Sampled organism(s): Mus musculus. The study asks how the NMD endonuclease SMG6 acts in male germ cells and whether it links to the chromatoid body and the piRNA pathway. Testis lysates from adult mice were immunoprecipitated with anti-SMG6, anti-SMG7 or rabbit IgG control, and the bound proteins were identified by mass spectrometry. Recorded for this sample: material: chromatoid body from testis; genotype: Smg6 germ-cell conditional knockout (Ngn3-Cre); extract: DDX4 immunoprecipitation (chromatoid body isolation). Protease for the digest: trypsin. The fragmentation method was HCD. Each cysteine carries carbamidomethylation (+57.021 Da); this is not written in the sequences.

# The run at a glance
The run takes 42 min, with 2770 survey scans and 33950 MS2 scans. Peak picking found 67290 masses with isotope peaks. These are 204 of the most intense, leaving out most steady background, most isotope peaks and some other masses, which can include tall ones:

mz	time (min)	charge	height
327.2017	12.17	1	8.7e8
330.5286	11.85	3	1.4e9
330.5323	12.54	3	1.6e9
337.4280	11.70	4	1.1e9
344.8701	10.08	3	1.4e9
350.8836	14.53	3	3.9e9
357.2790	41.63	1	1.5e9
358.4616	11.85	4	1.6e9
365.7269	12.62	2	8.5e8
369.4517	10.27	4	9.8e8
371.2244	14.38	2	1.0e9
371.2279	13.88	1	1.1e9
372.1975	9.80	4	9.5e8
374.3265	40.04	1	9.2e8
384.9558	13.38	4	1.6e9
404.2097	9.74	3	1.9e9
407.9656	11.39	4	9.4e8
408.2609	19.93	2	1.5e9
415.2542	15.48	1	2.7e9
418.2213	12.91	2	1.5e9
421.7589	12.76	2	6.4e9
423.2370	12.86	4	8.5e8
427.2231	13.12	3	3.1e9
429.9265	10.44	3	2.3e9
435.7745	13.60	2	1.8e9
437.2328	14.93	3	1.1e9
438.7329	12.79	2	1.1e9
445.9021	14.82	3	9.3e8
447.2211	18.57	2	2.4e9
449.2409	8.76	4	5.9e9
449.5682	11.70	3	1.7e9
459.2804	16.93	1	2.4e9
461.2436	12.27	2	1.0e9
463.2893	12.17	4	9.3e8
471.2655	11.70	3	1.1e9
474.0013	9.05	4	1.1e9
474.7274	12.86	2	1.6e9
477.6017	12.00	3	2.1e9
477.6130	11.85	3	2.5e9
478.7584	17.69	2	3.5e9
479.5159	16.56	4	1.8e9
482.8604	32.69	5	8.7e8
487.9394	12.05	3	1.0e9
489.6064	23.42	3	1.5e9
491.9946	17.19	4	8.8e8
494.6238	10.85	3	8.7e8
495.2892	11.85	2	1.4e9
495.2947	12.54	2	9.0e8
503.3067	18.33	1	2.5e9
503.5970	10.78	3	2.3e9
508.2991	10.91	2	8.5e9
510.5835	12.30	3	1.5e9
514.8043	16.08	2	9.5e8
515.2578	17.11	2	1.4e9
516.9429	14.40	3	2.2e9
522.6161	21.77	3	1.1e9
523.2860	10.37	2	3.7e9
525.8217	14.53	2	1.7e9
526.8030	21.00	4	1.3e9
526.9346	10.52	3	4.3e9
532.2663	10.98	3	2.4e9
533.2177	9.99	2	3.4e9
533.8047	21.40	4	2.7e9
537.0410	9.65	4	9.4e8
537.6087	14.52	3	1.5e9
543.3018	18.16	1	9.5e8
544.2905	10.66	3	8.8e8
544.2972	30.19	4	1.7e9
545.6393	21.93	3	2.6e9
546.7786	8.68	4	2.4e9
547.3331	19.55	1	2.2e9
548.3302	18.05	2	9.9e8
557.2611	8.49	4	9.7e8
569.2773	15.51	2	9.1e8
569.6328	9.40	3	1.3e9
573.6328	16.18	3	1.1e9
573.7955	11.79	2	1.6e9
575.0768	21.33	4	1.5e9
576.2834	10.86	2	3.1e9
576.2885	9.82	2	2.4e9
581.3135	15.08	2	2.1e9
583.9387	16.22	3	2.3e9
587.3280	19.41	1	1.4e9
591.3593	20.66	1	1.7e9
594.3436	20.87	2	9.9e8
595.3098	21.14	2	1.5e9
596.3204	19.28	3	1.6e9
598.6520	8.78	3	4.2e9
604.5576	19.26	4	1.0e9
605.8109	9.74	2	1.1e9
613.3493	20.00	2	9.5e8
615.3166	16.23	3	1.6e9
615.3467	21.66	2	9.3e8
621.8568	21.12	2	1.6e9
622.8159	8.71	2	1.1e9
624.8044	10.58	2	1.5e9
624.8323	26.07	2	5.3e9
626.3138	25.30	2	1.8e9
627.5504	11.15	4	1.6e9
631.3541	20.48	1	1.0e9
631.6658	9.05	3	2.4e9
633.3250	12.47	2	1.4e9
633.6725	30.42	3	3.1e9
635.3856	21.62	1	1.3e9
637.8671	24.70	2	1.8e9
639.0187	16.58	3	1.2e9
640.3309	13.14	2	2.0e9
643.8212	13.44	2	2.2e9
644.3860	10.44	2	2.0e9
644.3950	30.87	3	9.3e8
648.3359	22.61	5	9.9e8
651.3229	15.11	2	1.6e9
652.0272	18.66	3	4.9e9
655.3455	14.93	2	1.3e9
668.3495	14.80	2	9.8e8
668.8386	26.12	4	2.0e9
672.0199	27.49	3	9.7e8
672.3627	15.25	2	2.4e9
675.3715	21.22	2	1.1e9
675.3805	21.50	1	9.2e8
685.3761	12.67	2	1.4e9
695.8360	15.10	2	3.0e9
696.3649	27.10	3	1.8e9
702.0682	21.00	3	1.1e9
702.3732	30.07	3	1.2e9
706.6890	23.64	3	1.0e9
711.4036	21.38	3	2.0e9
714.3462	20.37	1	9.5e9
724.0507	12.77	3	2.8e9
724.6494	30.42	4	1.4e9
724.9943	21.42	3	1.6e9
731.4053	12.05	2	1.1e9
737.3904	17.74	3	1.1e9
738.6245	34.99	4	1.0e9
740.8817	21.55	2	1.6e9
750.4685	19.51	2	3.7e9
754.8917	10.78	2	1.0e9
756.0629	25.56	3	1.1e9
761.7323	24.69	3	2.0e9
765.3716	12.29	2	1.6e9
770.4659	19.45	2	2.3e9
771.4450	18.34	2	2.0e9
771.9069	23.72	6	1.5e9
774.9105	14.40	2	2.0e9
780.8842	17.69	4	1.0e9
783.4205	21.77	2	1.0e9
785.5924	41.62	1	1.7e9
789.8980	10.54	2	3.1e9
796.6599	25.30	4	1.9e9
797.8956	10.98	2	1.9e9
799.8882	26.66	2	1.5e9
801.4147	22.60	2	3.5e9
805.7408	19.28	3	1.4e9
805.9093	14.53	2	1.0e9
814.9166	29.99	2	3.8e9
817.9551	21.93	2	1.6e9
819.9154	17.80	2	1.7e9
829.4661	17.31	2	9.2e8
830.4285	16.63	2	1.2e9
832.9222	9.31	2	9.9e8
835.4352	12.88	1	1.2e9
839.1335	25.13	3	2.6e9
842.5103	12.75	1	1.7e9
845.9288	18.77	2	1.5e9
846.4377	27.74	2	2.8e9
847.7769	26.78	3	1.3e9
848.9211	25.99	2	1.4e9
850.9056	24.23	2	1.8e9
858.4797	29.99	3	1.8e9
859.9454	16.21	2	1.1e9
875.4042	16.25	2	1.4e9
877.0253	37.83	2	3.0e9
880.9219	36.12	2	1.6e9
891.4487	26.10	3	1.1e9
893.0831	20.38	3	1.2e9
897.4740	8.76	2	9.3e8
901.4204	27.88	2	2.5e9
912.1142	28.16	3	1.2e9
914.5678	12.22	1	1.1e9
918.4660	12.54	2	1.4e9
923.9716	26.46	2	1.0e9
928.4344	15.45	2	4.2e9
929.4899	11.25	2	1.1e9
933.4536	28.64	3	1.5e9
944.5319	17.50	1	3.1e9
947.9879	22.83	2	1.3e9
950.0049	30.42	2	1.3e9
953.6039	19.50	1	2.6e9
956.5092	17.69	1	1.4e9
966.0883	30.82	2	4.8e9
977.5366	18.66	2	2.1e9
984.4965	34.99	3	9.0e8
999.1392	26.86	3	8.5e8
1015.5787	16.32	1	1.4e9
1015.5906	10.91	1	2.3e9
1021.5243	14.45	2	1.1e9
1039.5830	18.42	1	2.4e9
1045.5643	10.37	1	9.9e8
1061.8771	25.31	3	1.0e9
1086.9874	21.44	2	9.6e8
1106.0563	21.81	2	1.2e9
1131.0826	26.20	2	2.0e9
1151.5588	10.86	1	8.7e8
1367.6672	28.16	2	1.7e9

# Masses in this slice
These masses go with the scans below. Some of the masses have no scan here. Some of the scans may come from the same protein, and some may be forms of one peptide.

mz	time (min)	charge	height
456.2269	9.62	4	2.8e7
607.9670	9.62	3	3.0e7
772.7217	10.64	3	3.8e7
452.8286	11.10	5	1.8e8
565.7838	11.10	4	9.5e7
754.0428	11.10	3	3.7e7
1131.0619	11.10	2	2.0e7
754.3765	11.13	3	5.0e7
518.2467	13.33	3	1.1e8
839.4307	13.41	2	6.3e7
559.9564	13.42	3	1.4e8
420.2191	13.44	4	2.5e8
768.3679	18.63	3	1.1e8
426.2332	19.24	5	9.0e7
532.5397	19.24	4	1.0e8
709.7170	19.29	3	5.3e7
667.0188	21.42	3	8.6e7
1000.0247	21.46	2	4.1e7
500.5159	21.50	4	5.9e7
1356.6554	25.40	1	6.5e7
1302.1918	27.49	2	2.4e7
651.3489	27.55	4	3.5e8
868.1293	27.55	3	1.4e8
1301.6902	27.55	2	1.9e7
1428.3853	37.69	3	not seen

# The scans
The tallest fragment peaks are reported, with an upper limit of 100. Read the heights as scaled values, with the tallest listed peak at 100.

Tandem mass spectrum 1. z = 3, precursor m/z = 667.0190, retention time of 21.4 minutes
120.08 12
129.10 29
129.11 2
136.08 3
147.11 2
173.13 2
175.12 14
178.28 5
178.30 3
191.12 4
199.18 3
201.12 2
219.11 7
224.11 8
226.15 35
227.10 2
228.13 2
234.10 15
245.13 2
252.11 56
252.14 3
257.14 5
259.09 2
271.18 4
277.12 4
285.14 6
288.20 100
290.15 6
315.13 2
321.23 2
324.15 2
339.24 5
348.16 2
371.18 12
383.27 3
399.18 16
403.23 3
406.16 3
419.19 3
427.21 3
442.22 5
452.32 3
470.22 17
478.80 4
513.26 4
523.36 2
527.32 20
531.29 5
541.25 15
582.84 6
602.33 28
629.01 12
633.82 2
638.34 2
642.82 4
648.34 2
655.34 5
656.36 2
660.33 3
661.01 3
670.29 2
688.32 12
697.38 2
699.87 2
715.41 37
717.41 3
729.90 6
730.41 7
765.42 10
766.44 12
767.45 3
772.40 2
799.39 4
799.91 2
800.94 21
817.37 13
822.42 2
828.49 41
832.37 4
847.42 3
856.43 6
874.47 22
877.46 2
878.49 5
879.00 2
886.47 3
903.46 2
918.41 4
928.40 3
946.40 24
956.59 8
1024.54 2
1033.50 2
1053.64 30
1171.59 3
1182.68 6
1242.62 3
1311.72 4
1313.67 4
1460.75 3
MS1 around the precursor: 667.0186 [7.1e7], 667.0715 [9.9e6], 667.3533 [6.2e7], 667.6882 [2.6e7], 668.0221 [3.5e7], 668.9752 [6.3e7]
Labelled peaks: 120.08 [imm F], 129.11 [imm R], 175.12 [y1], 191.12 [int FA-CO], 219.11 [int FA], 224.11 [a3], 226.15 [int PK], 227.10 [int EP], 234.10 [b3-H2O], 252.11 [b3], 257.14 [y4-H2O++], 259.09 [int EE], 271.18 [y2-NH3], 277.12 [int FE], 285.14 [int HF], 288.20 [y2], 290.15 [int FAA], 315.13 [int AQD], 339.24 [int PKL], 348.16 [int AFE], 371.18 [a4], 399.18 [b4], 403.23 [y3], 406.16 [int FEE], 419.19 [int AAFE], 427.21 [int HFAA], 442.22 [a5], 452.32 [int PKLL], 470.22 [b5], 478.80 [y8++], 523.36 [int PKLLA], 527.32 [y9++], 531.29 [y4], 541.25 [b6], 582.84 [y10-H2O++], 602.33 [y5], 629.01 [y16+++], 633.82 [b12-H2O++], 642.82 [b12++], 660.33 [a7], 661.01 [parent-H2O+++], 688.32 [b7], 715.41 [y6], 729.90 [y12++], 730.41 [y12++ 13C], 765.42 [y13++], 800.94 [y14++], 817.37 [b8], 828.49 [y7], 847.42 [b16-H2O++], 856.43 [b16++], 874.47 [y15++], 918.41 [a9], 928.40 [b9-H2O], 946.40 [b9], 956.59 [y8], 1053.64 [y9], 1182.68 [y10], 1311.72 [y11]
Putative IDs:
- GGHFAAFEEPKLLAQDIR | near certain, 99%

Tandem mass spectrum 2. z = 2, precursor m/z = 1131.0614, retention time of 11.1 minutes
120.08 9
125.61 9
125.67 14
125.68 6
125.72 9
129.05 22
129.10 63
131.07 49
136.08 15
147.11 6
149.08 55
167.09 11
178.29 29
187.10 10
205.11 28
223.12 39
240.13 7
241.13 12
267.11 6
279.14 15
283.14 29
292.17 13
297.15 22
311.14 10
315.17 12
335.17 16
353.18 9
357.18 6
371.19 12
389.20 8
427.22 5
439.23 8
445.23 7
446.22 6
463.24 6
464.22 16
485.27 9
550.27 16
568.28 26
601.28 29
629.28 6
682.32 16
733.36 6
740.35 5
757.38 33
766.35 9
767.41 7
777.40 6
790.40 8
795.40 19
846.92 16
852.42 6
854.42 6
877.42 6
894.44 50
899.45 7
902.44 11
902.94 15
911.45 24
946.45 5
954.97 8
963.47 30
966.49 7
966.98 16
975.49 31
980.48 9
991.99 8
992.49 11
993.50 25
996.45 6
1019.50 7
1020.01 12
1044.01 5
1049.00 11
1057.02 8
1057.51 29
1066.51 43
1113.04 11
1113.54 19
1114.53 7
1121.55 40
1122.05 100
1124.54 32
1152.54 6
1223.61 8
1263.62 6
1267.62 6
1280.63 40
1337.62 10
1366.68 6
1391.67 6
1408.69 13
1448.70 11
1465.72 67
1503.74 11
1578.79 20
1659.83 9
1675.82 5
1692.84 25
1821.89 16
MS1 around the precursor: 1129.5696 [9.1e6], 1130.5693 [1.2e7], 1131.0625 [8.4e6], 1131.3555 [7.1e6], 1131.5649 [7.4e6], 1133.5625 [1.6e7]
Labelled peaks: 120.08 [imm F], 129.10 [y1-H2O], 136.08 [imm Y], 147.11 [y1], 267.11 [int HE], 283.14 [a2], 292.17 [int YK], 311.14 [b2], 335.17 [y3], 357.18 [int ENL], 439.23 [b3], 464.22 [y4], 485.27 [int KENL], 550.27 [b4-H2O], 568.28 [b4], 601.28 [y5], 682.32 [b5], 733.36 [y13++], 740.35 [y6-NH3], 757.38 [y6], 767.41 [a6], 777.40 [b6-H2O], 795.40 [b6], 846.92 [y15++], 852.42 [b7], 877.42 [y7-NH3], 894.44 [y7], 902.44 [y16-H2O++], 902.94 [y16-NH3++], 911.45 [y16++], 954.97 [b16-NH3++], 963.47 [b16++], 966.49 [y17-H2O++], 966.98 [y17-NH3++], 975.49 [y17++], 980.48 [b8], 991.99 [b17++], 992.49 [b17++ 13C], 993.50 [y8], 1019.50 [b9-H2O], 1049.00 [b18-NH3++], 1057.02 [y18++], 1057.51 [b18++], 1121.55 [parent-H2O++], 1122.05 [parent-NH3++], 1124.54 [y9], 1223.61 [y10], 1263.62 [y11-NH3], 1267.62 [b11], 1280.63 [y11], 1366.68 [b12], 1391.67 [y12-NH3], 1408.69 [y12], 1448.70 [y13-NH3], 1465.72 [y13], 1503.74 [b13], 1578.79 [y14], 1659.83 [b14], 1675.82 [y15-NH3], 1692.84 [y15], 1821.89 [y16]
Putative IDs:
- FYKENLGQGVMVHRHEGMK with an M+1 precursor | near certain, 99%

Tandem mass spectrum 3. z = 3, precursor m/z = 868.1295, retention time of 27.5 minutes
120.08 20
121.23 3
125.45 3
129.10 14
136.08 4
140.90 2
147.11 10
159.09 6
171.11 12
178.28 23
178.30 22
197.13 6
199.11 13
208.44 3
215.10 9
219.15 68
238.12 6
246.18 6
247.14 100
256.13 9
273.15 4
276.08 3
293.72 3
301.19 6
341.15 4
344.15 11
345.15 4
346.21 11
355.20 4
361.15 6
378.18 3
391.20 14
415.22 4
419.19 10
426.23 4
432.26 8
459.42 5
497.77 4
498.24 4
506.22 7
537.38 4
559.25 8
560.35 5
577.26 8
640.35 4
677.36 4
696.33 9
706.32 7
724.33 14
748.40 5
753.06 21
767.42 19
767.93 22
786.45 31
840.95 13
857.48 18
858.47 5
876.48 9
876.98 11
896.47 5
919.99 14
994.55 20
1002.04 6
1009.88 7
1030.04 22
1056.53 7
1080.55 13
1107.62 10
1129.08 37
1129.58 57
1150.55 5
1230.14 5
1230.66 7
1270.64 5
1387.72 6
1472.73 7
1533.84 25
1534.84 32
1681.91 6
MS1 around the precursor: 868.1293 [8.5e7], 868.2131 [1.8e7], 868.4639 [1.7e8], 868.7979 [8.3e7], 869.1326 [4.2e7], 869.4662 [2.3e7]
Labelled peaks: 120.08 [imm F], 129.10 [y1-H2O], 136.08 [imm Y], 147.11 [y1], 159.09 [imm W], 171.11 [int PT-CO], 197.13 [int VP], 199.11 [int PT], 219.15 [a2], 238.12 [int PTG-H2O], 246.18 [y2], 247.14 [b2], 256.13 [int PTG], 346.21 [b3], 355.20 [int PEK], 419.19 [int PTGY], 426.23 [int APEK], 432.26 [y3], 497.77 [y8++], 506.22 [int PTGYS], 560.35 [y4], 577.26 [int PTGYSA], 640.35 [int PEKWV], 677.36 [int PSEILH], 753.06 [y20+++], 767.42 [y13++], 767.93 [y13++ 13C], 786.45 [y6], 840.95 [y14++], 857.48 [y7], 876.48 [y15++], 876.98 [y15++ 13C], 919.99 [y16++], 994.55 [y8], 1030.04 [y18++], 1080.55 [y19++], 1107.62 [y9], 1129.08 [y20++], 1129.58 [y20++ 13C], 1533.84 [y13], 1534.84 [y13 13C]
Putative IDs:
- VFVPTGYSAFPSEILHAPEKWVK | near certain, 99%

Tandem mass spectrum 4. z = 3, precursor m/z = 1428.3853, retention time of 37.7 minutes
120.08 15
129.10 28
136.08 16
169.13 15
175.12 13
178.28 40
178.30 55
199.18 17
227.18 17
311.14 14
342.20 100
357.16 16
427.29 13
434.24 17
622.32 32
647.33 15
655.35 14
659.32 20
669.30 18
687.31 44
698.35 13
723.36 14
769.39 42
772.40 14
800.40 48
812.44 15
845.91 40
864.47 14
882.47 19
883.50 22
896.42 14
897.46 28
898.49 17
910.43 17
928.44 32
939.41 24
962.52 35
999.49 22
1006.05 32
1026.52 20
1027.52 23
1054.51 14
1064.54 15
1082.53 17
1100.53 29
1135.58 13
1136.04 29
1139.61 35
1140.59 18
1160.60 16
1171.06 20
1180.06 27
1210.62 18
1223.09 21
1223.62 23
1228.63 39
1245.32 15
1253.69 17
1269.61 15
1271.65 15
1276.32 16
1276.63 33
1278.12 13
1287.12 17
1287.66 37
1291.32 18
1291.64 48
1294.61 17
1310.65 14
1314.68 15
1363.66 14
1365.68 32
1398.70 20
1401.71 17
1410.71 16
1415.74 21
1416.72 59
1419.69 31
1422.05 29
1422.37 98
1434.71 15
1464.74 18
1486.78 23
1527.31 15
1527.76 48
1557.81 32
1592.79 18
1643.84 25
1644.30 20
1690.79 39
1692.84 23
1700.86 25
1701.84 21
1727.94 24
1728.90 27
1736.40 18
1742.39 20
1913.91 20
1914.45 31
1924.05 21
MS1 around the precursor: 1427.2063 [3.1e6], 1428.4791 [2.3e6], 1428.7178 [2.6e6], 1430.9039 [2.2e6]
Labelled peaks: 120.08 [imm F], 129.10 [y1-H2O], 136.08 [imm Y], 434.24 [y3], 622.32 [y5], 659.32 [a6], 669.30 [b6-H2O], 687.31 [b6], 769.39 [y6], 772.40 [a7], 800.40 [b7], 864.47 [y15++], 910.43 [b8-H2O], 928.44 [b8], 962.52 [y17++], 999.49 [b9], 1006.05 [y18++], 1026.52 [y8], 1027.52 [y8 13C], 1082.53 [b10-H2O], 1100.53 [b10], 1139.61 [y9], 1171.06 [b22-H2O++], 1180.06 [b22++], 1210.62 [b11-H2O], 1228.63 [b11], 1269.61 [b24-NH3++], 1278.12 [b24++], 1398.70 [b27++], 1415.74 [y11], 1422.05 [parent-H2O+++], 1422.37 [parent-NH3+++], 1486.78 [y12], 1527.76 [y28++], 1557.81 [y13], 1727.94 [y15], 1914.45 [y35-H2O++], 1924.05 [y17]
Putative IDs:
- ESGYLHIQATKPDTVGCALN(+0.98)DSPVGLAAYILEKFSTWTK with an M+1 precursor | very likely, 90%

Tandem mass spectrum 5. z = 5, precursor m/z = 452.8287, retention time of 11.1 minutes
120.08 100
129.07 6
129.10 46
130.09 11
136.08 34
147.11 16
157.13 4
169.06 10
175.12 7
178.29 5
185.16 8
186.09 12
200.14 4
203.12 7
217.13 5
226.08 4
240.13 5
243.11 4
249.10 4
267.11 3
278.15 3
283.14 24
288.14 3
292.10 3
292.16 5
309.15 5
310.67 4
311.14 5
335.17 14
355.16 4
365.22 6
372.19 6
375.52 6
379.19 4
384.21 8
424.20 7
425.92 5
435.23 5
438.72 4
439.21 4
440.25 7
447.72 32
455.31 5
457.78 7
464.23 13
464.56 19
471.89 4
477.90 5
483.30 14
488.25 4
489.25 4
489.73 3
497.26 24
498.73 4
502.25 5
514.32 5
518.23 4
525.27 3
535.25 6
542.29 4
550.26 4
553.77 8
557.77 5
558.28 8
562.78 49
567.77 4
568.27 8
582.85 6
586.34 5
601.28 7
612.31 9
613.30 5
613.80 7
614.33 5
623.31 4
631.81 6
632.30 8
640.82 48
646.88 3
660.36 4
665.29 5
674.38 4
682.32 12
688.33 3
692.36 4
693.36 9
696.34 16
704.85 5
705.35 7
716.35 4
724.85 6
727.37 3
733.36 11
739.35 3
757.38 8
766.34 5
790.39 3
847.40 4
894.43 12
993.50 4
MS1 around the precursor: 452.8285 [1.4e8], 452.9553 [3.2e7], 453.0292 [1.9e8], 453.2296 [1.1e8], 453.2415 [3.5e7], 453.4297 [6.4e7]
Labelled peaks: 120.08 [imm F], 129.10 [y1-H2O], 130.09 [y1-NH3], 136.08 [imm Y], 147.11 [y1], 186.09 [int GQ], 243.11 [int GQG], 249.10 [int HE-H2O], 267.11 [int HE], 278.15 [y2], 283.14 [a2], 288.14 [int GVM], 292.16 [int YK], 311.14 [b2], 335.17 [y3], 372.19 [int KEN], 375.52 [y9+++], 379.19 [y6++], 438.72 [y7-H2O++], 439.21 [y7-NH3++], 447.72 [y7++], 488.25 [y8-H2O++], 497.26 [y8++], 535.25 [int YKEN], 550.26 [b4-H2O], 553.77 [y9-H2O++], 562.78 [y9++], 568.27 [b4], 601.28 [y5], 612.31 [y10++], 631.81 [y11-H2O++], 632.30 [y11-NH3++], 640.82 [y11++], 665.29 [b5-NH3], 682.32 [b5], 696.34 [y12-NH3++], 704.85 [y12++], 705.35 [y12++ 13C], 724.85 [y13-NH3++], 733.36 [y13++], 757.38 [y6], 894.43 [y7], 993.50 [y8]
Putative IDs:
- FYKENLGQGVMVHRHEGMK | near certain, 99%

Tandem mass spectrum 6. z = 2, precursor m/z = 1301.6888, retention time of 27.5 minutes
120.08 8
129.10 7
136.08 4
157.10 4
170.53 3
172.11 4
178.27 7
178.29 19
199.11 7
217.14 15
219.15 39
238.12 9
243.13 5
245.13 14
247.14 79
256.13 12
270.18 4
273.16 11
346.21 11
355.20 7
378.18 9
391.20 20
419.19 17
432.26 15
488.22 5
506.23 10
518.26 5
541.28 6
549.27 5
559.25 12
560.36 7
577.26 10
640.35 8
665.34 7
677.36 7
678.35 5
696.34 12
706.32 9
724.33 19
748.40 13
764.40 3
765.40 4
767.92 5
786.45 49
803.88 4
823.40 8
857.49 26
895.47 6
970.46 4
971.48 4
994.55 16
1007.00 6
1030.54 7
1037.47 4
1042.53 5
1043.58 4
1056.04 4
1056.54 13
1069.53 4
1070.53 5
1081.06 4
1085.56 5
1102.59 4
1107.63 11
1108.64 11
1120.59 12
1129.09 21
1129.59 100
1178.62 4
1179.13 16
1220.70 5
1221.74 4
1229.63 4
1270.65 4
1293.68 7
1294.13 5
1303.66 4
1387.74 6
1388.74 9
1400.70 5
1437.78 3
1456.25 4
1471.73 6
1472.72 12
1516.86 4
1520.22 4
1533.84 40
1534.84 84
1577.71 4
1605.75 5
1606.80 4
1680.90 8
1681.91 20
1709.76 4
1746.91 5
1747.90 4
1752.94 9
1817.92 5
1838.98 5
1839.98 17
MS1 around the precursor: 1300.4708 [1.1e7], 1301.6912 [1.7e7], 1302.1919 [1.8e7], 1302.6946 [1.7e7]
Same neutral mass as scan 3, in a different charge state and at about the same time. Shared peaks include that scan's y3, y4, y6, y7, y8, y9, y13 and y20++.
Labelled peaks: 120.08 [imm F], 129.10 [y1-H2O], 136.08 [imm Y], 219.15 [a2], 238.12 [int PTG-H2O], 247.14 [b2], 256.13 [int PTG], 346.21 [b3], 355.20 [int PEK], 419.19 [int PTGY], 432.26 [y3], 506.23 [int PTGYS], 541.28 [int PEKW], 560.36 [y4], 577.26 [int PTGYSA], 640.35 [int PEKWV], 764.40 [b7], 786.45 [y6], 857.49 [y7], 994.55 [y8], 1069.53 [b10], 1070.53 [b10 13C], 1107.63 [y9], 1108.64 [y9 13C], 1120.59 [y20-NH3++], 1129.09 [y20++], 1178.62 [y21++], 1220.70 [y10], 1533.84 [y13], 1680.90 [y14], 1838.98 [y16]
Putative IDs:
- VFVPTGYSAFPSEILHAPEKWVK | near certain, 99%

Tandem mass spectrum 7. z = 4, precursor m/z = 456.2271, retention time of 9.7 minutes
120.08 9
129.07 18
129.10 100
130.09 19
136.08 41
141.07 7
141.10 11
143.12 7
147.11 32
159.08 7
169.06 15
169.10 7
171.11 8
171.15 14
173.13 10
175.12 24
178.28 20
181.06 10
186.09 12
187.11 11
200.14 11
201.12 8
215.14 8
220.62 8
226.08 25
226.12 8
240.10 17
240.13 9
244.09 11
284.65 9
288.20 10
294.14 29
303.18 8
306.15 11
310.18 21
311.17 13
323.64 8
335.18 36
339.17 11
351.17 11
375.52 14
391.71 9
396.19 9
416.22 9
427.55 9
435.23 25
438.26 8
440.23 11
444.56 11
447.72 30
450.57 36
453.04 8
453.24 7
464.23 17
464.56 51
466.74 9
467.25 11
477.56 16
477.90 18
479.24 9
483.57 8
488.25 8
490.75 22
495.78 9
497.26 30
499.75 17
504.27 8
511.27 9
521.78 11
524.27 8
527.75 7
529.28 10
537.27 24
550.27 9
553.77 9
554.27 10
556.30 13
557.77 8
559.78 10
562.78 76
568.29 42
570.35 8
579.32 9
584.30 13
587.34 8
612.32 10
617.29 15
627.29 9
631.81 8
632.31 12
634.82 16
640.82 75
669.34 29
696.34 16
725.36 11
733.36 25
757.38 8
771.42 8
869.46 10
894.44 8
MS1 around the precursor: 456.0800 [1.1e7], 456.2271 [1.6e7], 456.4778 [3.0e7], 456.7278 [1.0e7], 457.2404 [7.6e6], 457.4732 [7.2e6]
Against scan 5, the neutral mass is about 438.23 Da lighter. Recurring here: scan 5's y7, y7++, y8++, y9++, y9+++, y10++, y11++ and y13++. Shifted by that mass: scan 5's b5 to 244.09 (b2 here).
Labelled peaks: 129.10 [y1-H2O], 130.09 [y1-NH3], 147.11 [y1], 226.08 [b2-H2O], 244.09 [b2], 335.18 [y3], 339.17 [b3-H2O], 375.52 [y9+++], 396.19 [b4-H2O], 427.55 [y11+++], 447.72 [y7++], 488.25 [y8-H2O++], 497.26 [y8++], 553.77 [y9-H2O++], 554.27 [y9-H2O++ 13C], 562.78 [y9++], 612.32 [y10++], 631.81 [y11-H2O++], 632.31 [y11-NH3++], 640.82 [y11++], 696.34 [y12-NH3++], 733.36 [y13++], 757.38 [y6], 894.44 [y7]
Putative IDs:
- ENLGQGVMVHRHEGMK | near certain, 99%

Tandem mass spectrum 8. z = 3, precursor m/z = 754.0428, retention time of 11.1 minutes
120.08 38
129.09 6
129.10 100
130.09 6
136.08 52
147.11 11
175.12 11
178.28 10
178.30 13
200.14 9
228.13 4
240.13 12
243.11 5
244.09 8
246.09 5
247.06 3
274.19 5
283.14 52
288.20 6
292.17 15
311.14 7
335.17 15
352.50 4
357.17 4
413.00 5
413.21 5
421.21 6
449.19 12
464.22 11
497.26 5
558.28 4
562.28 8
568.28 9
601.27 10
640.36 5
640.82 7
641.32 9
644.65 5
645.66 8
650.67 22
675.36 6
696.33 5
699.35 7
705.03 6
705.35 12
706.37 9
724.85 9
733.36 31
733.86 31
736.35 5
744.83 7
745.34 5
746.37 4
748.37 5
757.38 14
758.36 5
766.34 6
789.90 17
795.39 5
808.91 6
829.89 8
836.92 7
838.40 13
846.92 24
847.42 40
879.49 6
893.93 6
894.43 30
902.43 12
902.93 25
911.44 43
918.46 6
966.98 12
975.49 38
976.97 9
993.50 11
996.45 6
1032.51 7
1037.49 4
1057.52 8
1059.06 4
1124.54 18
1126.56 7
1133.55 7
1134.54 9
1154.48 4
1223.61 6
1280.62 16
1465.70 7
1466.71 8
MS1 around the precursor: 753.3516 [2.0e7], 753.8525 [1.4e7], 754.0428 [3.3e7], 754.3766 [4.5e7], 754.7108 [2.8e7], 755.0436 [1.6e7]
Same neutral mass as scan 5, at another charge and at about the same time. Shared peaks include scan 5's y3, y5, y6, y7, y8, y8++, y11++ and y13++.
Labelled peaks: 120.08 [imm F], 129.10 [y1-H2O], 130.09 [y1-NH3], 136.08 [imm Y], 147.11 [y1], 200.14 [int NL-CO], 228.13 [int NL], 243.11 [int GQG], 244.09 [int EN], 283.14 [a2], 292.17 [int YK], 311.14 [b2], 335.17 [y3], 357.17 [int ENL], 413.21 [int NLGQ], 421.21 [int YKE], 464.22 [y4], 497.26 [y8++], 568.28 [b4], 601.27 [y5], 640.82 [y11++], 641.32 [y11++ 13C], 650.67 [y17+++], 696.33 [y12-NH3++], 724.85 [y13-NH3++], 733.36 [y13++], 733.86 [y13++ 13C], 748.37 [parent-NH3+++], 757.38 [y6], 789.90 [y14++], 795.39 [b6], 838.40 [y15-NH3++], 846.92 [y15++], 847.42 [y15++ 13C], 894.43 [y7], 902.43 [y16-H2O++], 902.93 [y16-NH3++], 911.44 [y16++], 966.98 [y17-NH3++], 975.49 [y17++], 993.50 [y8], 1037.49 [b9], 1057.52 [b18++], 1124.54 [y9], 1223.61 [y10], 1280.62 [y11], 1465.70 [y13], 1466.71 [y13 13C]
Putative IDs:
- FYKENLGQGVMVHRHEGMK | near certain, 99%

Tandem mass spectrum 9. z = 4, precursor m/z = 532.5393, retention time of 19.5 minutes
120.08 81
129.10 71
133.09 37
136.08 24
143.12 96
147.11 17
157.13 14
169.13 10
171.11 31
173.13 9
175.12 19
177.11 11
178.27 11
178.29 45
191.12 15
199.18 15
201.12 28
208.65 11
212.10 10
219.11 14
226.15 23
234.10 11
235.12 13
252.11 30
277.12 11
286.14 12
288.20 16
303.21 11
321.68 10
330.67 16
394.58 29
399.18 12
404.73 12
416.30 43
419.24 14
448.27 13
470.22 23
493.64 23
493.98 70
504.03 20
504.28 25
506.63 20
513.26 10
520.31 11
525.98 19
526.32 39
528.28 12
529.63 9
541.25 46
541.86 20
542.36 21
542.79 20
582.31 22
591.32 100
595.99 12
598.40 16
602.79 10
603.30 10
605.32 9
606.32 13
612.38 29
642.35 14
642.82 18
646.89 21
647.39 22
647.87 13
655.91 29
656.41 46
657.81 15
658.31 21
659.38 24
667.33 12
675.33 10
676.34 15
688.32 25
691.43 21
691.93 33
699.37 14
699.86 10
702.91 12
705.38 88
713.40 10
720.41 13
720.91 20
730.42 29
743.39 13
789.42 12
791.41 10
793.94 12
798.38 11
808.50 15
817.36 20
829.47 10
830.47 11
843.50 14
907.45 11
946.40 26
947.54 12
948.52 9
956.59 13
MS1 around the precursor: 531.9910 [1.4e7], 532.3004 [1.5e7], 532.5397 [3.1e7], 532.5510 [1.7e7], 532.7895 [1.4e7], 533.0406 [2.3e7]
Against scan 1, this peptide measures about 128.09 Da heavier. The peaks in common include scan 1's b3, b4, b5, b6, b7, b8, b9 and b12++. Shifted by that mass: that scan's y1 to 303.21 (y2 here), y2 to 416.30 (y3 here), y4 to 659.38 (y5 here), y5 to 730.42 (y6 here), y6 to 843.50 (y7 here).
Labelled peaks: 120.08 [imm F], 129.10 [y1-H2O], 147.11 [y1], 208.65 [y3++], 234.10 [b3-H2O], 252.11 [b3], 303.21 [y2], 321.68 [y5-NH3++], 394.58 [y10+++], 399.18 [b4], 416.30 [y3], 470.22 [b5], 504.03 [y17++++], 504.28 [y17++++ 13C], 513.26 [a6], 528.28 [parent-NH3++++], 529.63 [y13+++], 541.25 [b6], 642.35 [y5-NH3], 642.82 [b12++], 646.89 [y11-H2O++], 647.39 [y11-H2O++ 13C], 659.38 [y5], 688.32 [b7], 699.37 [b13++], 713.40 [y6-NH3], 720.41 [y12++], 720.91 [y12++ 13C], 730.42 [y6], 793.94 [y13++], 817.36 [b8], 829.47 [y14++], 843.50 [y7], 946.40 [b9], 956.59 [y8]
Putative IDs:
- GGHFAAFEEPKLLAQDIRK | near certain, 99%

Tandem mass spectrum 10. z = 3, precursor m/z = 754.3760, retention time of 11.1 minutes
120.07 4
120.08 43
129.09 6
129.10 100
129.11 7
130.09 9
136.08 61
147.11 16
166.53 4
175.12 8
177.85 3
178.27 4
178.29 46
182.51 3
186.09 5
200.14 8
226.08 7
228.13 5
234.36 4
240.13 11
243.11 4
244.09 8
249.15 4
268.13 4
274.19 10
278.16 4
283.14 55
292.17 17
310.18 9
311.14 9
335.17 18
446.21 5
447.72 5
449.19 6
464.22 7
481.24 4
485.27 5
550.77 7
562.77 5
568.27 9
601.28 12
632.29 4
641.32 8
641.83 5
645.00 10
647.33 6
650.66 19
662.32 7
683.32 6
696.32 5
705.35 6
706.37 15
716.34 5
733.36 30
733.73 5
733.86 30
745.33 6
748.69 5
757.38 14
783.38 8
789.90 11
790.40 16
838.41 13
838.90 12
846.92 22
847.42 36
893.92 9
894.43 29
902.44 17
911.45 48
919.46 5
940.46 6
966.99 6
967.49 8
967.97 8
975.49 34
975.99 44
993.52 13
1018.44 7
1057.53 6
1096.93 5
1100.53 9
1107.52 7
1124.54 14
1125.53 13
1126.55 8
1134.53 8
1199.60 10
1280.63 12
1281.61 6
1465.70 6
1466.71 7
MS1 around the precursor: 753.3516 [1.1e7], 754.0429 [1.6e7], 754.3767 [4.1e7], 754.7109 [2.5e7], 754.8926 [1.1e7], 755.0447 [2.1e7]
Labelled peaks: 120.08 [imm F], 129.10 [y1-H2O], 129.11 [imm R], 130.09 [y1-NH3], 136.08 [imm Y], 147.11 [y1], 186.09 [int GQ], 200.14 [int NL-CO], 226.08 [int EN-H2O], 228.13 [int NL], 244.09 [int EN], 278.16 [y2], 283.14 [a2], 292.17 [int YK], 311.14 [b2], 335.17 [y3], 446.21 [y4-H2O], 447.72 [y7++], 464.22 [y4], 485.27 [int KENL], 562.77 [y9++], 568.27 [b4], 601.28 [y5], 650.66 [y17+++], 733.36 [y13++], 733.86 [y13++ 13C], 757.38 [y6], 789.90 [y14++], 790.40 [y14++ 13C], 838.41 [y15-NH3++], 846.92 [y15++], 847.42 [y15++ 13C], 894.43 [y7], 902.44 [y16-H2O++], 911.45 [y16++], 966.99 [y17-NH3++], 967.49 [y17-NH3++ 13C], 975.49 [y17++], 975.99 [y17++ 13C], 993.52 [y8], 1107.52 [y9-NH3], 1124.54 [y9], 1280.63 [y11], 1465.70 [y13], 1466.71 [y13 13C]
Putative IDs:
- FYKENLGQGVMVHRHEGMK with an M+1 precursor | near certain, 99%

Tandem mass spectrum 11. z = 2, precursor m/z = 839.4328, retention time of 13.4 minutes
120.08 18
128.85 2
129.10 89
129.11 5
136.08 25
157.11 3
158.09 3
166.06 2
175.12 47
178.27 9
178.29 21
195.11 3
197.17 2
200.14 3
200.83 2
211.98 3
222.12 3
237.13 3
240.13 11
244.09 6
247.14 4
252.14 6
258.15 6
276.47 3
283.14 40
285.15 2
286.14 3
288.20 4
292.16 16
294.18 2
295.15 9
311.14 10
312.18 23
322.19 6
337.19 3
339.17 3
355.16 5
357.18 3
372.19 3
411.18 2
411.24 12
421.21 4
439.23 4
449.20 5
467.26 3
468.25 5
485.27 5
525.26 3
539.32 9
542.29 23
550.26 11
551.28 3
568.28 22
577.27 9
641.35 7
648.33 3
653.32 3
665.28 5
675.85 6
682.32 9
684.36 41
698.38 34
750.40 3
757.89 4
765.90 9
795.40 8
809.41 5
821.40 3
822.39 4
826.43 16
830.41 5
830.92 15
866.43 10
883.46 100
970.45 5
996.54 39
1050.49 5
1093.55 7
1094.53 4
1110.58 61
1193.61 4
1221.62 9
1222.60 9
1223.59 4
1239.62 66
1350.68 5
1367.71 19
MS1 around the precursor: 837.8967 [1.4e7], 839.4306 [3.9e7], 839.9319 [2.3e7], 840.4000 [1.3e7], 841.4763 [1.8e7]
Against scan 8, the neutral mass is about 582.26 Da lighter. Shared peaks include scan 8's b2, b4 and b6. Shifted by that mass: scan 8's y6 to 175.12 (y1 here), y7 to 312.18 (y2 here), y8 to 411.24 (y3 here), y9 to 542.29 (y4 here), y10 to 641.35 (y5 here).
Labelled peaks: 120.08 [imm F], 129.11 [imm R], 136.08 [imm Y], 157.11 [y1-H2O], 158.09 [y1-NH3], 175.12 [y1], 237.13 [int VH], 240.13 [int KE-H2O], 244.09 [int EN], 258.15 [int KE], 283.14 [a2], 285.15 [int NLG], 292.16 [int YK], 295.15 [y2-NH3], 311.14 [b2], 312.18 [y2], 339.17 [int ENL-H2O], 357.18 [int ENL], 372.19 [int KEN], 411.24 [y3], 439.23 [b3], 485.27 [int KENL], 525.26 [y4-NH3], 542.29 [y4], 550.26 [b4-H2O], 568.28 [b4], 641.35 [y5], 675.85 [y12-NH3++], 682.32 [b5], 684.36 [y12++], 698.38 [y6], 765.90 [y13++], 795.40 [b6], 809.41 [y7-NH3], 826.43 [y7], 830.92 [parent-NH3++], 866.43 [y8-NH3], 883.46 [y8], 996.54 [y9], 1093.55 [y10-NH3], 1110.58 [y10], 1221.62 [y11-H2O], 1222.60 [y11-NH3], 1239.62 [y11], 1367.71 [y12]
Putative IDs:
- FYKENLGQGVMVHR | near certain, 99%

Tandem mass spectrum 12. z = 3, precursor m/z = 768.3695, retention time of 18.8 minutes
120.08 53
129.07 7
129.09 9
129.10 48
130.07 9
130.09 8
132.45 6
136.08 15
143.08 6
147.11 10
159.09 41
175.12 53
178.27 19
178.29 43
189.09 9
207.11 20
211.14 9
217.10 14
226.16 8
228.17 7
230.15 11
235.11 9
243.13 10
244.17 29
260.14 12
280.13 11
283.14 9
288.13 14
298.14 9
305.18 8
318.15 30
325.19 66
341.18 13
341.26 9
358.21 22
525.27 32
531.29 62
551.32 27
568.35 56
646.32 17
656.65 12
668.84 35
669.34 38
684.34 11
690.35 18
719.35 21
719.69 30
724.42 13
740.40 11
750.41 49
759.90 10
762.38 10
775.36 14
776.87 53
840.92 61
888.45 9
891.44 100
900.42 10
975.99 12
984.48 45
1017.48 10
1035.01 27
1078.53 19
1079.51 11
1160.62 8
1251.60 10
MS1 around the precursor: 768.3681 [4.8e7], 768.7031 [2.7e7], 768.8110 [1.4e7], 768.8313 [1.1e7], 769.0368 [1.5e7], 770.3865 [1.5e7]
Labelled peaks: 120.08 [imm F], 136.08 [imm Y], 159.09 [imm W], 175.12 [y1], 189.09 [int ST], 207.11 [a2], 217.10 [b2-H2O], 235.11 [b2], 243.13 [int EL], 288.13 [int TW], 318.15 [b3-H2O], 531.29 [y5], 646.32 [y6], 668.84 [y11++], 669.34 [y11++ 13C], 762.38 [parent-H2O+++], 775.36 [y7], 776.87 [y13++], 840.92 [y14++], 888.45 [y8], 891.44 [y15++], 984.48 [y16++], 1017.48 [y9], 1035.01 [y17++], 1078.53 [y18++]
Putative IDs:
- FSTWTKSEYRELEDGGLER | near certain, 99%

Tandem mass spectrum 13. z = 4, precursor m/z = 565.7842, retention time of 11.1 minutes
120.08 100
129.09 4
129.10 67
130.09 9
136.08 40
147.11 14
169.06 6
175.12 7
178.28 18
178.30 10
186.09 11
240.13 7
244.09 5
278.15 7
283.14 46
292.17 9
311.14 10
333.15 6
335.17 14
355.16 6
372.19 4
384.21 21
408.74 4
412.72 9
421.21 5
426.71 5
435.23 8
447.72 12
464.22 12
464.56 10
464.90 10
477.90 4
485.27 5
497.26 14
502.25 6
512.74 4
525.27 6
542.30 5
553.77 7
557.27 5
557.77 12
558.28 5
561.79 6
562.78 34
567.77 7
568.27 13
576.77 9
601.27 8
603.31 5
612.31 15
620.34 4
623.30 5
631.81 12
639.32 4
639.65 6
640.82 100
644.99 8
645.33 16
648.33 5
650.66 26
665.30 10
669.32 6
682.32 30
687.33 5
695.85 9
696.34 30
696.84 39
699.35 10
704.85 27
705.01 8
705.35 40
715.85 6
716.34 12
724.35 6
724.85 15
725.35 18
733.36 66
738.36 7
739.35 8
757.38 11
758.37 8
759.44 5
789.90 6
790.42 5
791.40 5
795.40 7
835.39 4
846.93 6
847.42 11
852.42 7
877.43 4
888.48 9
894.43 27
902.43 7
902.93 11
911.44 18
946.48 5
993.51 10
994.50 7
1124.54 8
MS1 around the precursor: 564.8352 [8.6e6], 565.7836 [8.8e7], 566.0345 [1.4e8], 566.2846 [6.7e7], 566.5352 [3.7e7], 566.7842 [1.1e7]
The same neutral mass as scan 5, in a different charge state and at about the same time. The peaks in common include that scan's y7++, y8, y8++, y9++, y10++, y11++, y12++ and y13++.
Labelled peaks: 120.08 [imm F], 129.10 [y1-H2O], 130.09 [y1-NH3], 136.08 [imm Y], 147.11 [y1], 186.09 [int GQ], 244.09 [int EN], 278.15 [y2], 283.14 [a2], 292.17 [int YK], 311.14 [b2], 333.15 [b5-NH3++], 335.17 [y3], 372.19 [int KEN], 421.21 [int YKE], 426.71 [b7++], 447.72 [y7++], 464.22 [y4], 485.27 [int KENL], 497.26 [y8++], 553.77 [y9-H2O++], 562.78 [y9++], 568.27 [b4], 601.27 [y5], 603.31 [y10-H2O++], 612.31 [y10++], 631.81 [y11-H2O++], 640.82 [y11++], 650.66 [y17+++], 665.30 [b5-NH3], 682.32 [b5], 695.85 [y12-H2O++], 696.34 [y12-NH3++], 696.84 [y12-NH3++ 13C], 704.85 [y12++], 705.01 [y18+++], 705.35 [y12++ 13C], 724.35 [y13-H2O++], 724.85 [y13-NH3++], 725.35 [y13-NH3++ 13C], 733.36 [y13++], 757.38 [y6], 789.90 [y14++], 795.40 [b6], 835.39 [b7-NH3], 846.93 [y15++], 852.42 [b7], 894.43 [y7], 902.43 [y16-H2O++], 902.93 [y16-NH3++], 911.44 [y16++], 993.51 [y8], 1124.54 [y9]
Putative IDs:
- FYKENLGQGVMVHRHEGMK | near certain, 99%

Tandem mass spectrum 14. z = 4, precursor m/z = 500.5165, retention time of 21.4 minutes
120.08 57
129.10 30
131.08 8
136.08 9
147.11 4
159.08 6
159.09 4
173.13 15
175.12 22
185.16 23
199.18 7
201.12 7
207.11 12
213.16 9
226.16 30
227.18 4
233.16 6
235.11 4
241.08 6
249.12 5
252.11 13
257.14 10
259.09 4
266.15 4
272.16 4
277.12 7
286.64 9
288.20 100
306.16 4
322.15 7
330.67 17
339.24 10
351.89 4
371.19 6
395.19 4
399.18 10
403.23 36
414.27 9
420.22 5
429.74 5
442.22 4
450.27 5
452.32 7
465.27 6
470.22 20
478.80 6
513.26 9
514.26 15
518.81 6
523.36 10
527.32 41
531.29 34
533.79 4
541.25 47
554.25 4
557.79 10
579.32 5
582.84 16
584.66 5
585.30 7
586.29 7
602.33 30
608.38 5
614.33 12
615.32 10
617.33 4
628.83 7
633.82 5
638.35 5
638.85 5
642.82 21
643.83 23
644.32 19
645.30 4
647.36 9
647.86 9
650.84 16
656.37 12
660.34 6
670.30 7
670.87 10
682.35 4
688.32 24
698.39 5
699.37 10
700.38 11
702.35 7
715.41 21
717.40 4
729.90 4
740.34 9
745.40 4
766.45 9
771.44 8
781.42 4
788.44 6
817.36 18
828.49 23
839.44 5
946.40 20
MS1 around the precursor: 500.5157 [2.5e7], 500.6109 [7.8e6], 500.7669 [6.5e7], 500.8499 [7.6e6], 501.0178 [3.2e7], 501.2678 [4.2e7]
Same neutral mass as scan 1, in a different charge state and at about the same time. Recurring here: that scan's y3, y4, y5, y6, y7, y8++, y9++ and y12++.
Labelled peaks: 120.08 [imm F], 175.12 [y1], 199.18 [int LL-CO], 226.16 [int PK], 227.18 [int LL], 241.08 [int EE-H2O], 249.12 [int FE-CO], 252.11 [b3], 259.09 [int EE], 266.15 [y4++], 277.12 [int FE], 288.20 [y2], 339.24 [int PKL], 351.89 [y9+++], 371.19 [a4], 399.18 [b4], 403.23 [y3], 442.22 [a5], 452.32 [int PKLL], 470.22 [b5], 478.80 [y8++], 513.26 [a6], 514.26 [y4-NH3], 518.81 [y9-NH3++], 523.36 [int PKLLA], 527.32 [y9++], 531.29 [y4], 541.25 [b6], 582.84 [y10-H2O++], 585.30 [y5-NH3], 602.33 [y5], 633.82 [b12-H2O++], 642.82 [b12++], 647.36 [y11-H2O++], 647.86 [y11-H2O++ 13C], 656.37 [y11++], 688.32 [b7], 698.39 [y6-NH3], 699.37 [b13++], 715.41 [y6], 729.90 [y12++], 817.36 [b8], 828.49 [y7], 946.40 [b9]
Putative IDs:
- GGHFAAFEEPKLLAQDIR | near certain, 99%

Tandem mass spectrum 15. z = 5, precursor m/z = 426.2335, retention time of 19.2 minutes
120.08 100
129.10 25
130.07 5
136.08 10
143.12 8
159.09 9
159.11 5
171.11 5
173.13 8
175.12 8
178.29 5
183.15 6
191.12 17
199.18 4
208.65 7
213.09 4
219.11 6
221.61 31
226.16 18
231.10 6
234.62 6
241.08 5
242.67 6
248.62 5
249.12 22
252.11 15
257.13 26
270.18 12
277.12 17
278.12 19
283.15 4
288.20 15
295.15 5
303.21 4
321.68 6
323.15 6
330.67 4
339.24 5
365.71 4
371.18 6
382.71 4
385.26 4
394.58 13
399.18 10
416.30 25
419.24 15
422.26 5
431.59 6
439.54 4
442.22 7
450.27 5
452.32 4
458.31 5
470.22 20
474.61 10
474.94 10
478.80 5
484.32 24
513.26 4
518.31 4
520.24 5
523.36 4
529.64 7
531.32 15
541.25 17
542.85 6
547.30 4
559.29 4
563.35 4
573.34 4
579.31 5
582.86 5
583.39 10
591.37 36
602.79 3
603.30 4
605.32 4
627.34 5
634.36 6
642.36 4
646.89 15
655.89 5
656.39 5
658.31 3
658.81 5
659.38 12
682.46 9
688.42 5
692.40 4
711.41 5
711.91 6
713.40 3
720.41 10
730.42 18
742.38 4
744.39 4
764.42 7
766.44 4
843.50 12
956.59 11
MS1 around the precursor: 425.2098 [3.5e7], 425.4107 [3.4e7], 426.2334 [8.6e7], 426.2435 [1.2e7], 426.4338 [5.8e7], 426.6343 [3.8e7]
The same neutral mass as scan 9, at another charge and at about the same time. The peaks in common include scan 9's y3++, y5, y6, y7, y8, y10+++, y12++ and y13+++.
Labelled peaks: 120.08 [imm F], 129.10 [y1-H2O], 191.12 [int FA-CO], 208.65 [y3++], 219.11 [int FA], 226.16 [int PK], 249.12 [int FE-CO], 252.11 [b3], 277.12 [int FE], 303.21 [y2], 321.68 [y5-NH3++], 339.24 [int PKL], 365.71 [y6++], 371.18 [a4], 394.58 [y10+++], 399.18 [b4], 416.30 [y3], 422.26 [y7++], 442.22 [a5], 452.32 [int PKLL], 470.22 [b5], 478.80 [y8++], 513.26 [a6], 523.36 [int PKLLA], 529.64 [y13+++], 531.32 [y4], 541.25 [b6], 542.85 [y9++], 582.86 [y10-NH3++], 591.37 [y10++], 642.36 [y5-NH3], 646.89 [y11-H2O++], 655.89 [y11++], 656.39 [y11++ 13C], 659.38 [y5], 711.41 [y12-H2O++], 711.91 [y12-H2O++ 13C], 713.40 [y6-NH3], 720.41 [y12++], 730.42 [y6], 843.50 [y7], 956.59 [y8]
Putative IDs:
- GGHFAAFEEPKLLAQDIRK | near certain, 99%

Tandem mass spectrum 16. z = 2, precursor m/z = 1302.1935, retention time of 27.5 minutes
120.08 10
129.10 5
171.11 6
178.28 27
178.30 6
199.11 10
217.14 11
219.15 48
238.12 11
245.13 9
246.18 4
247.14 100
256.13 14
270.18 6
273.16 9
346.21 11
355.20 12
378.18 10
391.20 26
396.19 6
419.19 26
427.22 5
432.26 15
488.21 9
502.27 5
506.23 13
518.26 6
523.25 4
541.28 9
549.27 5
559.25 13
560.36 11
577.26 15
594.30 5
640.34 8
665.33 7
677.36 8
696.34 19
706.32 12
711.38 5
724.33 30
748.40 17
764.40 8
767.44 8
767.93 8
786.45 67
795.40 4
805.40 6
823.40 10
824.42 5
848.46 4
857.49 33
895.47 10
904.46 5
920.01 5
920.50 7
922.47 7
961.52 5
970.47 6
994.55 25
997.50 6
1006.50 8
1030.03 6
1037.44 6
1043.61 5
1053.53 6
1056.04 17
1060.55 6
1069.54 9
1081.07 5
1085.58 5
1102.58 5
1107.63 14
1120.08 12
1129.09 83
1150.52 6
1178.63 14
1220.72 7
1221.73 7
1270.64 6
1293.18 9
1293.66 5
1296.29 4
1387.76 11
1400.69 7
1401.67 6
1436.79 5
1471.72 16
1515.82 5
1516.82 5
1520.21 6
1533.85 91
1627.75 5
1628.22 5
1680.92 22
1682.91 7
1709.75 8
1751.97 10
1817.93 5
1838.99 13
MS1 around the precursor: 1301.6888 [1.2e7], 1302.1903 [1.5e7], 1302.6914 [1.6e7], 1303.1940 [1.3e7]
Labelled peaks: 120.08 [imm F], 129.10 [y1-H2O], 171.11 [int PT-CO], 199.11 [int PT], 219.15 [a2], 238.12 [int PTG-H2O], 246.18 [y2], 247.14 [b2], 256.13 [int PTG], 346.21 [b3], 355.20 [int PEK], 419.19 [int PTGY], 427.22 [int PSEI], 432.26 [y3], 506.23 [int PTGYS], 541.28 [int PEKW], 560.36 [y4], 577.26 [int PTGYSA], 764.40 [b7], 767.44 [y13++], 786.45 [y6], 857.49 [y7], 904.46 [b9-H2O], 920.01 [y16++], 922.47 [b9], 994.55 [y8], 1030.03 [y18++], 1069.54 [b10], 1107.63 [y9], 1120.08 [y20-H2O++], 1129.09 [y20++], 1178.63 [y21++], 1220.72 [y10], 1221.73 [y10 13C], 1293.18 [parent-NH3++], 1436.79 [y12], 1516.82 [y13-NH3], 1533.85 [y13], 1680.92 [y14], 1751.97 [y15], 1838.99 [y16]
Putative IDs:
- VFVPTGYSAFPSEILHAPEKWVK with an M+1 precursor | near certain, 99%

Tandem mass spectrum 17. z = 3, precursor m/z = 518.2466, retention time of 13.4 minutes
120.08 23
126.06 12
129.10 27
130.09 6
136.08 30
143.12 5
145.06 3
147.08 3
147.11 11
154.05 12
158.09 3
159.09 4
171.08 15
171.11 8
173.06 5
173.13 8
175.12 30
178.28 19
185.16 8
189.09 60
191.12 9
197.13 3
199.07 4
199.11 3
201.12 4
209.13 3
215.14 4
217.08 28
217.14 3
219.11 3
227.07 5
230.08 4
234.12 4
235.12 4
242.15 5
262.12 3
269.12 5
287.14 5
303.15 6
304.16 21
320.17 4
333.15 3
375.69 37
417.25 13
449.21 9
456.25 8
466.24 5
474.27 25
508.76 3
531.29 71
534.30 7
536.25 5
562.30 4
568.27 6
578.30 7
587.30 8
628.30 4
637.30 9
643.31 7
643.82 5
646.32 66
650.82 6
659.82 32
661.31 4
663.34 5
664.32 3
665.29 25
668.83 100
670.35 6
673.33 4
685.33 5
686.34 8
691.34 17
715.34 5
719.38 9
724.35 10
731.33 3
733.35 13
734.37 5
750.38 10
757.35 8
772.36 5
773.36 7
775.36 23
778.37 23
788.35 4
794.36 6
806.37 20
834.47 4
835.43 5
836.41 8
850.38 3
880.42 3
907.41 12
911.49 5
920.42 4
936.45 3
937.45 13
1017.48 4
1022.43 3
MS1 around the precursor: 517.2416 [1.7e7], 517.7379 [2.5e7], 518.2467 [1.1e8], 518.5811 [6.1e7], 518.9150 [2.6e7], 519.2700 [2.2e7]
Relative to scan 12, this peptide measures about 750.37 Da lighter. The peaks in common include scan 12's y1, y5, y6, y7, y9 and y11++.
Labelled peaks: 136.08 [imm Y], 143.12 [int GL-CO], 145.06 [int DG-CO], 158.09 [y1-NH3], 171.11 [int GL], 173.06 [int DG], 175.12 [y1], 189.09 [a2], 199.07 [b2-H2O], 209.13 [y3++], 217.08 [b2], 230.08 [int DGG], 287.14 [y2-NH3], 304.16 [y2], 320.17 [int YR], 333.15 [b5++], 417.25 [y3], 449.21 [int EYR], 474.27 [y4], 531.29 [y5], 536.25 [b4], 562.30 [int YREL], 587.30 [y10++], 628.30 [y6-H2O], 646.32 [y6], 659.82 [y11-H2O++], 665.29 [b5], 668.83 [y11++], 724.35 [y12-H2O++], 733.35 [y12++], 750.38 [a6], 757.35 [y7-H2O], 775.36 [y7], 778.37 [b6], 907.41 [b7], 1017.48 [y9], 1022.43 [b8]
Putative IDs:
- SEYRELEDGGLER | near certain, 99%

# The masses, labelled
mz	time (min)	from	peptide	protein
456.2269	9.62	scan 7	ENLGQGVMVHRHEGMK	Ephx1
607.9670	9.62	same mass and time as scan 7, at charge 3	ENLGQGVMVHRHEGMK	Ephx1
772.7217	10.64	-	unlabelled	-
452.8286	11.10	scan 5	FYKENLGQGVMVHRHEGMK	Ephx1
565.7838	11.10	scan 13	FYKENLGQGVMVHRHEGMK	Ephx1
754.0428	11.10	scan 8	FYKENLGQGVMVHRHEGMK	Ephx1
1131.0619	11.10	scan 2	FYKENLGQGVMVHRHEGMK with an M+1 precursor	Ephx1
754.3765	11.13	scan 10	FYKENLGQGVMVHRHEGMK with an M+1 precursor	Ephx1
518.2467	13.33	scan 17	SEYRELEDGGLER	Ephx1
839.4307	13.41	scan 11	FYKENLGQGVMVHR	Ephx1
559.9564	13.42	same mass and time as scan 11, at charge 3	FYKENLGQGVMVHR	Ephx1
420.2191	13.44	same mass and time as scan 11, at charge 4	FYKENLGQGVMVHR	Ephx1
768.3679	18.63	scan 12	FSTWTKSEYRELEDGGLER	Ephx1
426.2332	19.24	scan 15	GGHFAAFEEPKLLAQDIRK	Ephx1
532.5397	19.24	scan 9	GGHFAAFEEPKLLAQDIRK	Ephx1
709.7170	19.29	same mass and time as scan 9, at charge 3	GGHFAAFEEPKLLAQDIRK	Ephx1
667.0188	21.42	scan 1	GGHFAAFEEPKLLAQDIR	Ephx1
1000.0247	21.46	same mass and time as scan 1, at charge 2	GGHFAAFEEPKLLAQDIR	Ephx1
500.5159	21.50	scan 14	GGHFAAFEEPKLLAQDIR	Ephx1
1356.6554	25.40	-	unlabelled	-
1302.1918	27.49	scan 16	VFVPTGYSAFPSEILHAPEKWVK with an M+1 precursor	Ephx1
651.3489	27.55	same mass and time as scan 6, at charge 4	VFVPTGYSAFPSEILHAPEKWVK	Ephx1
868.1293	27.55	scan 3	VFVPTGYSAFPSEILHAPEKWVK	Ephx1
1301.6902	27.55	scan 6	VFVPTGYSAFPSEILHAPEKWVK	Ephx1
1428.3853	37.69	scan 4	ESGYLHIQATKPDTVGCALN(+0.98)DSPVGLAAYILEKFSTWTK with an M+1 precursor	Ephx1

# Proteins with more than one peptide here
- Scans 1, 2, 3, 4, 5, 6, 7, 8, 9, 10, 11, 12, 13, 14, 15, 16 and 17: 9 peptides of Epoxide hydrolase 1 (Ephx1, Q9D379). These scans cover residues 296-347, 373-414 and 429-447 of its 455 residues.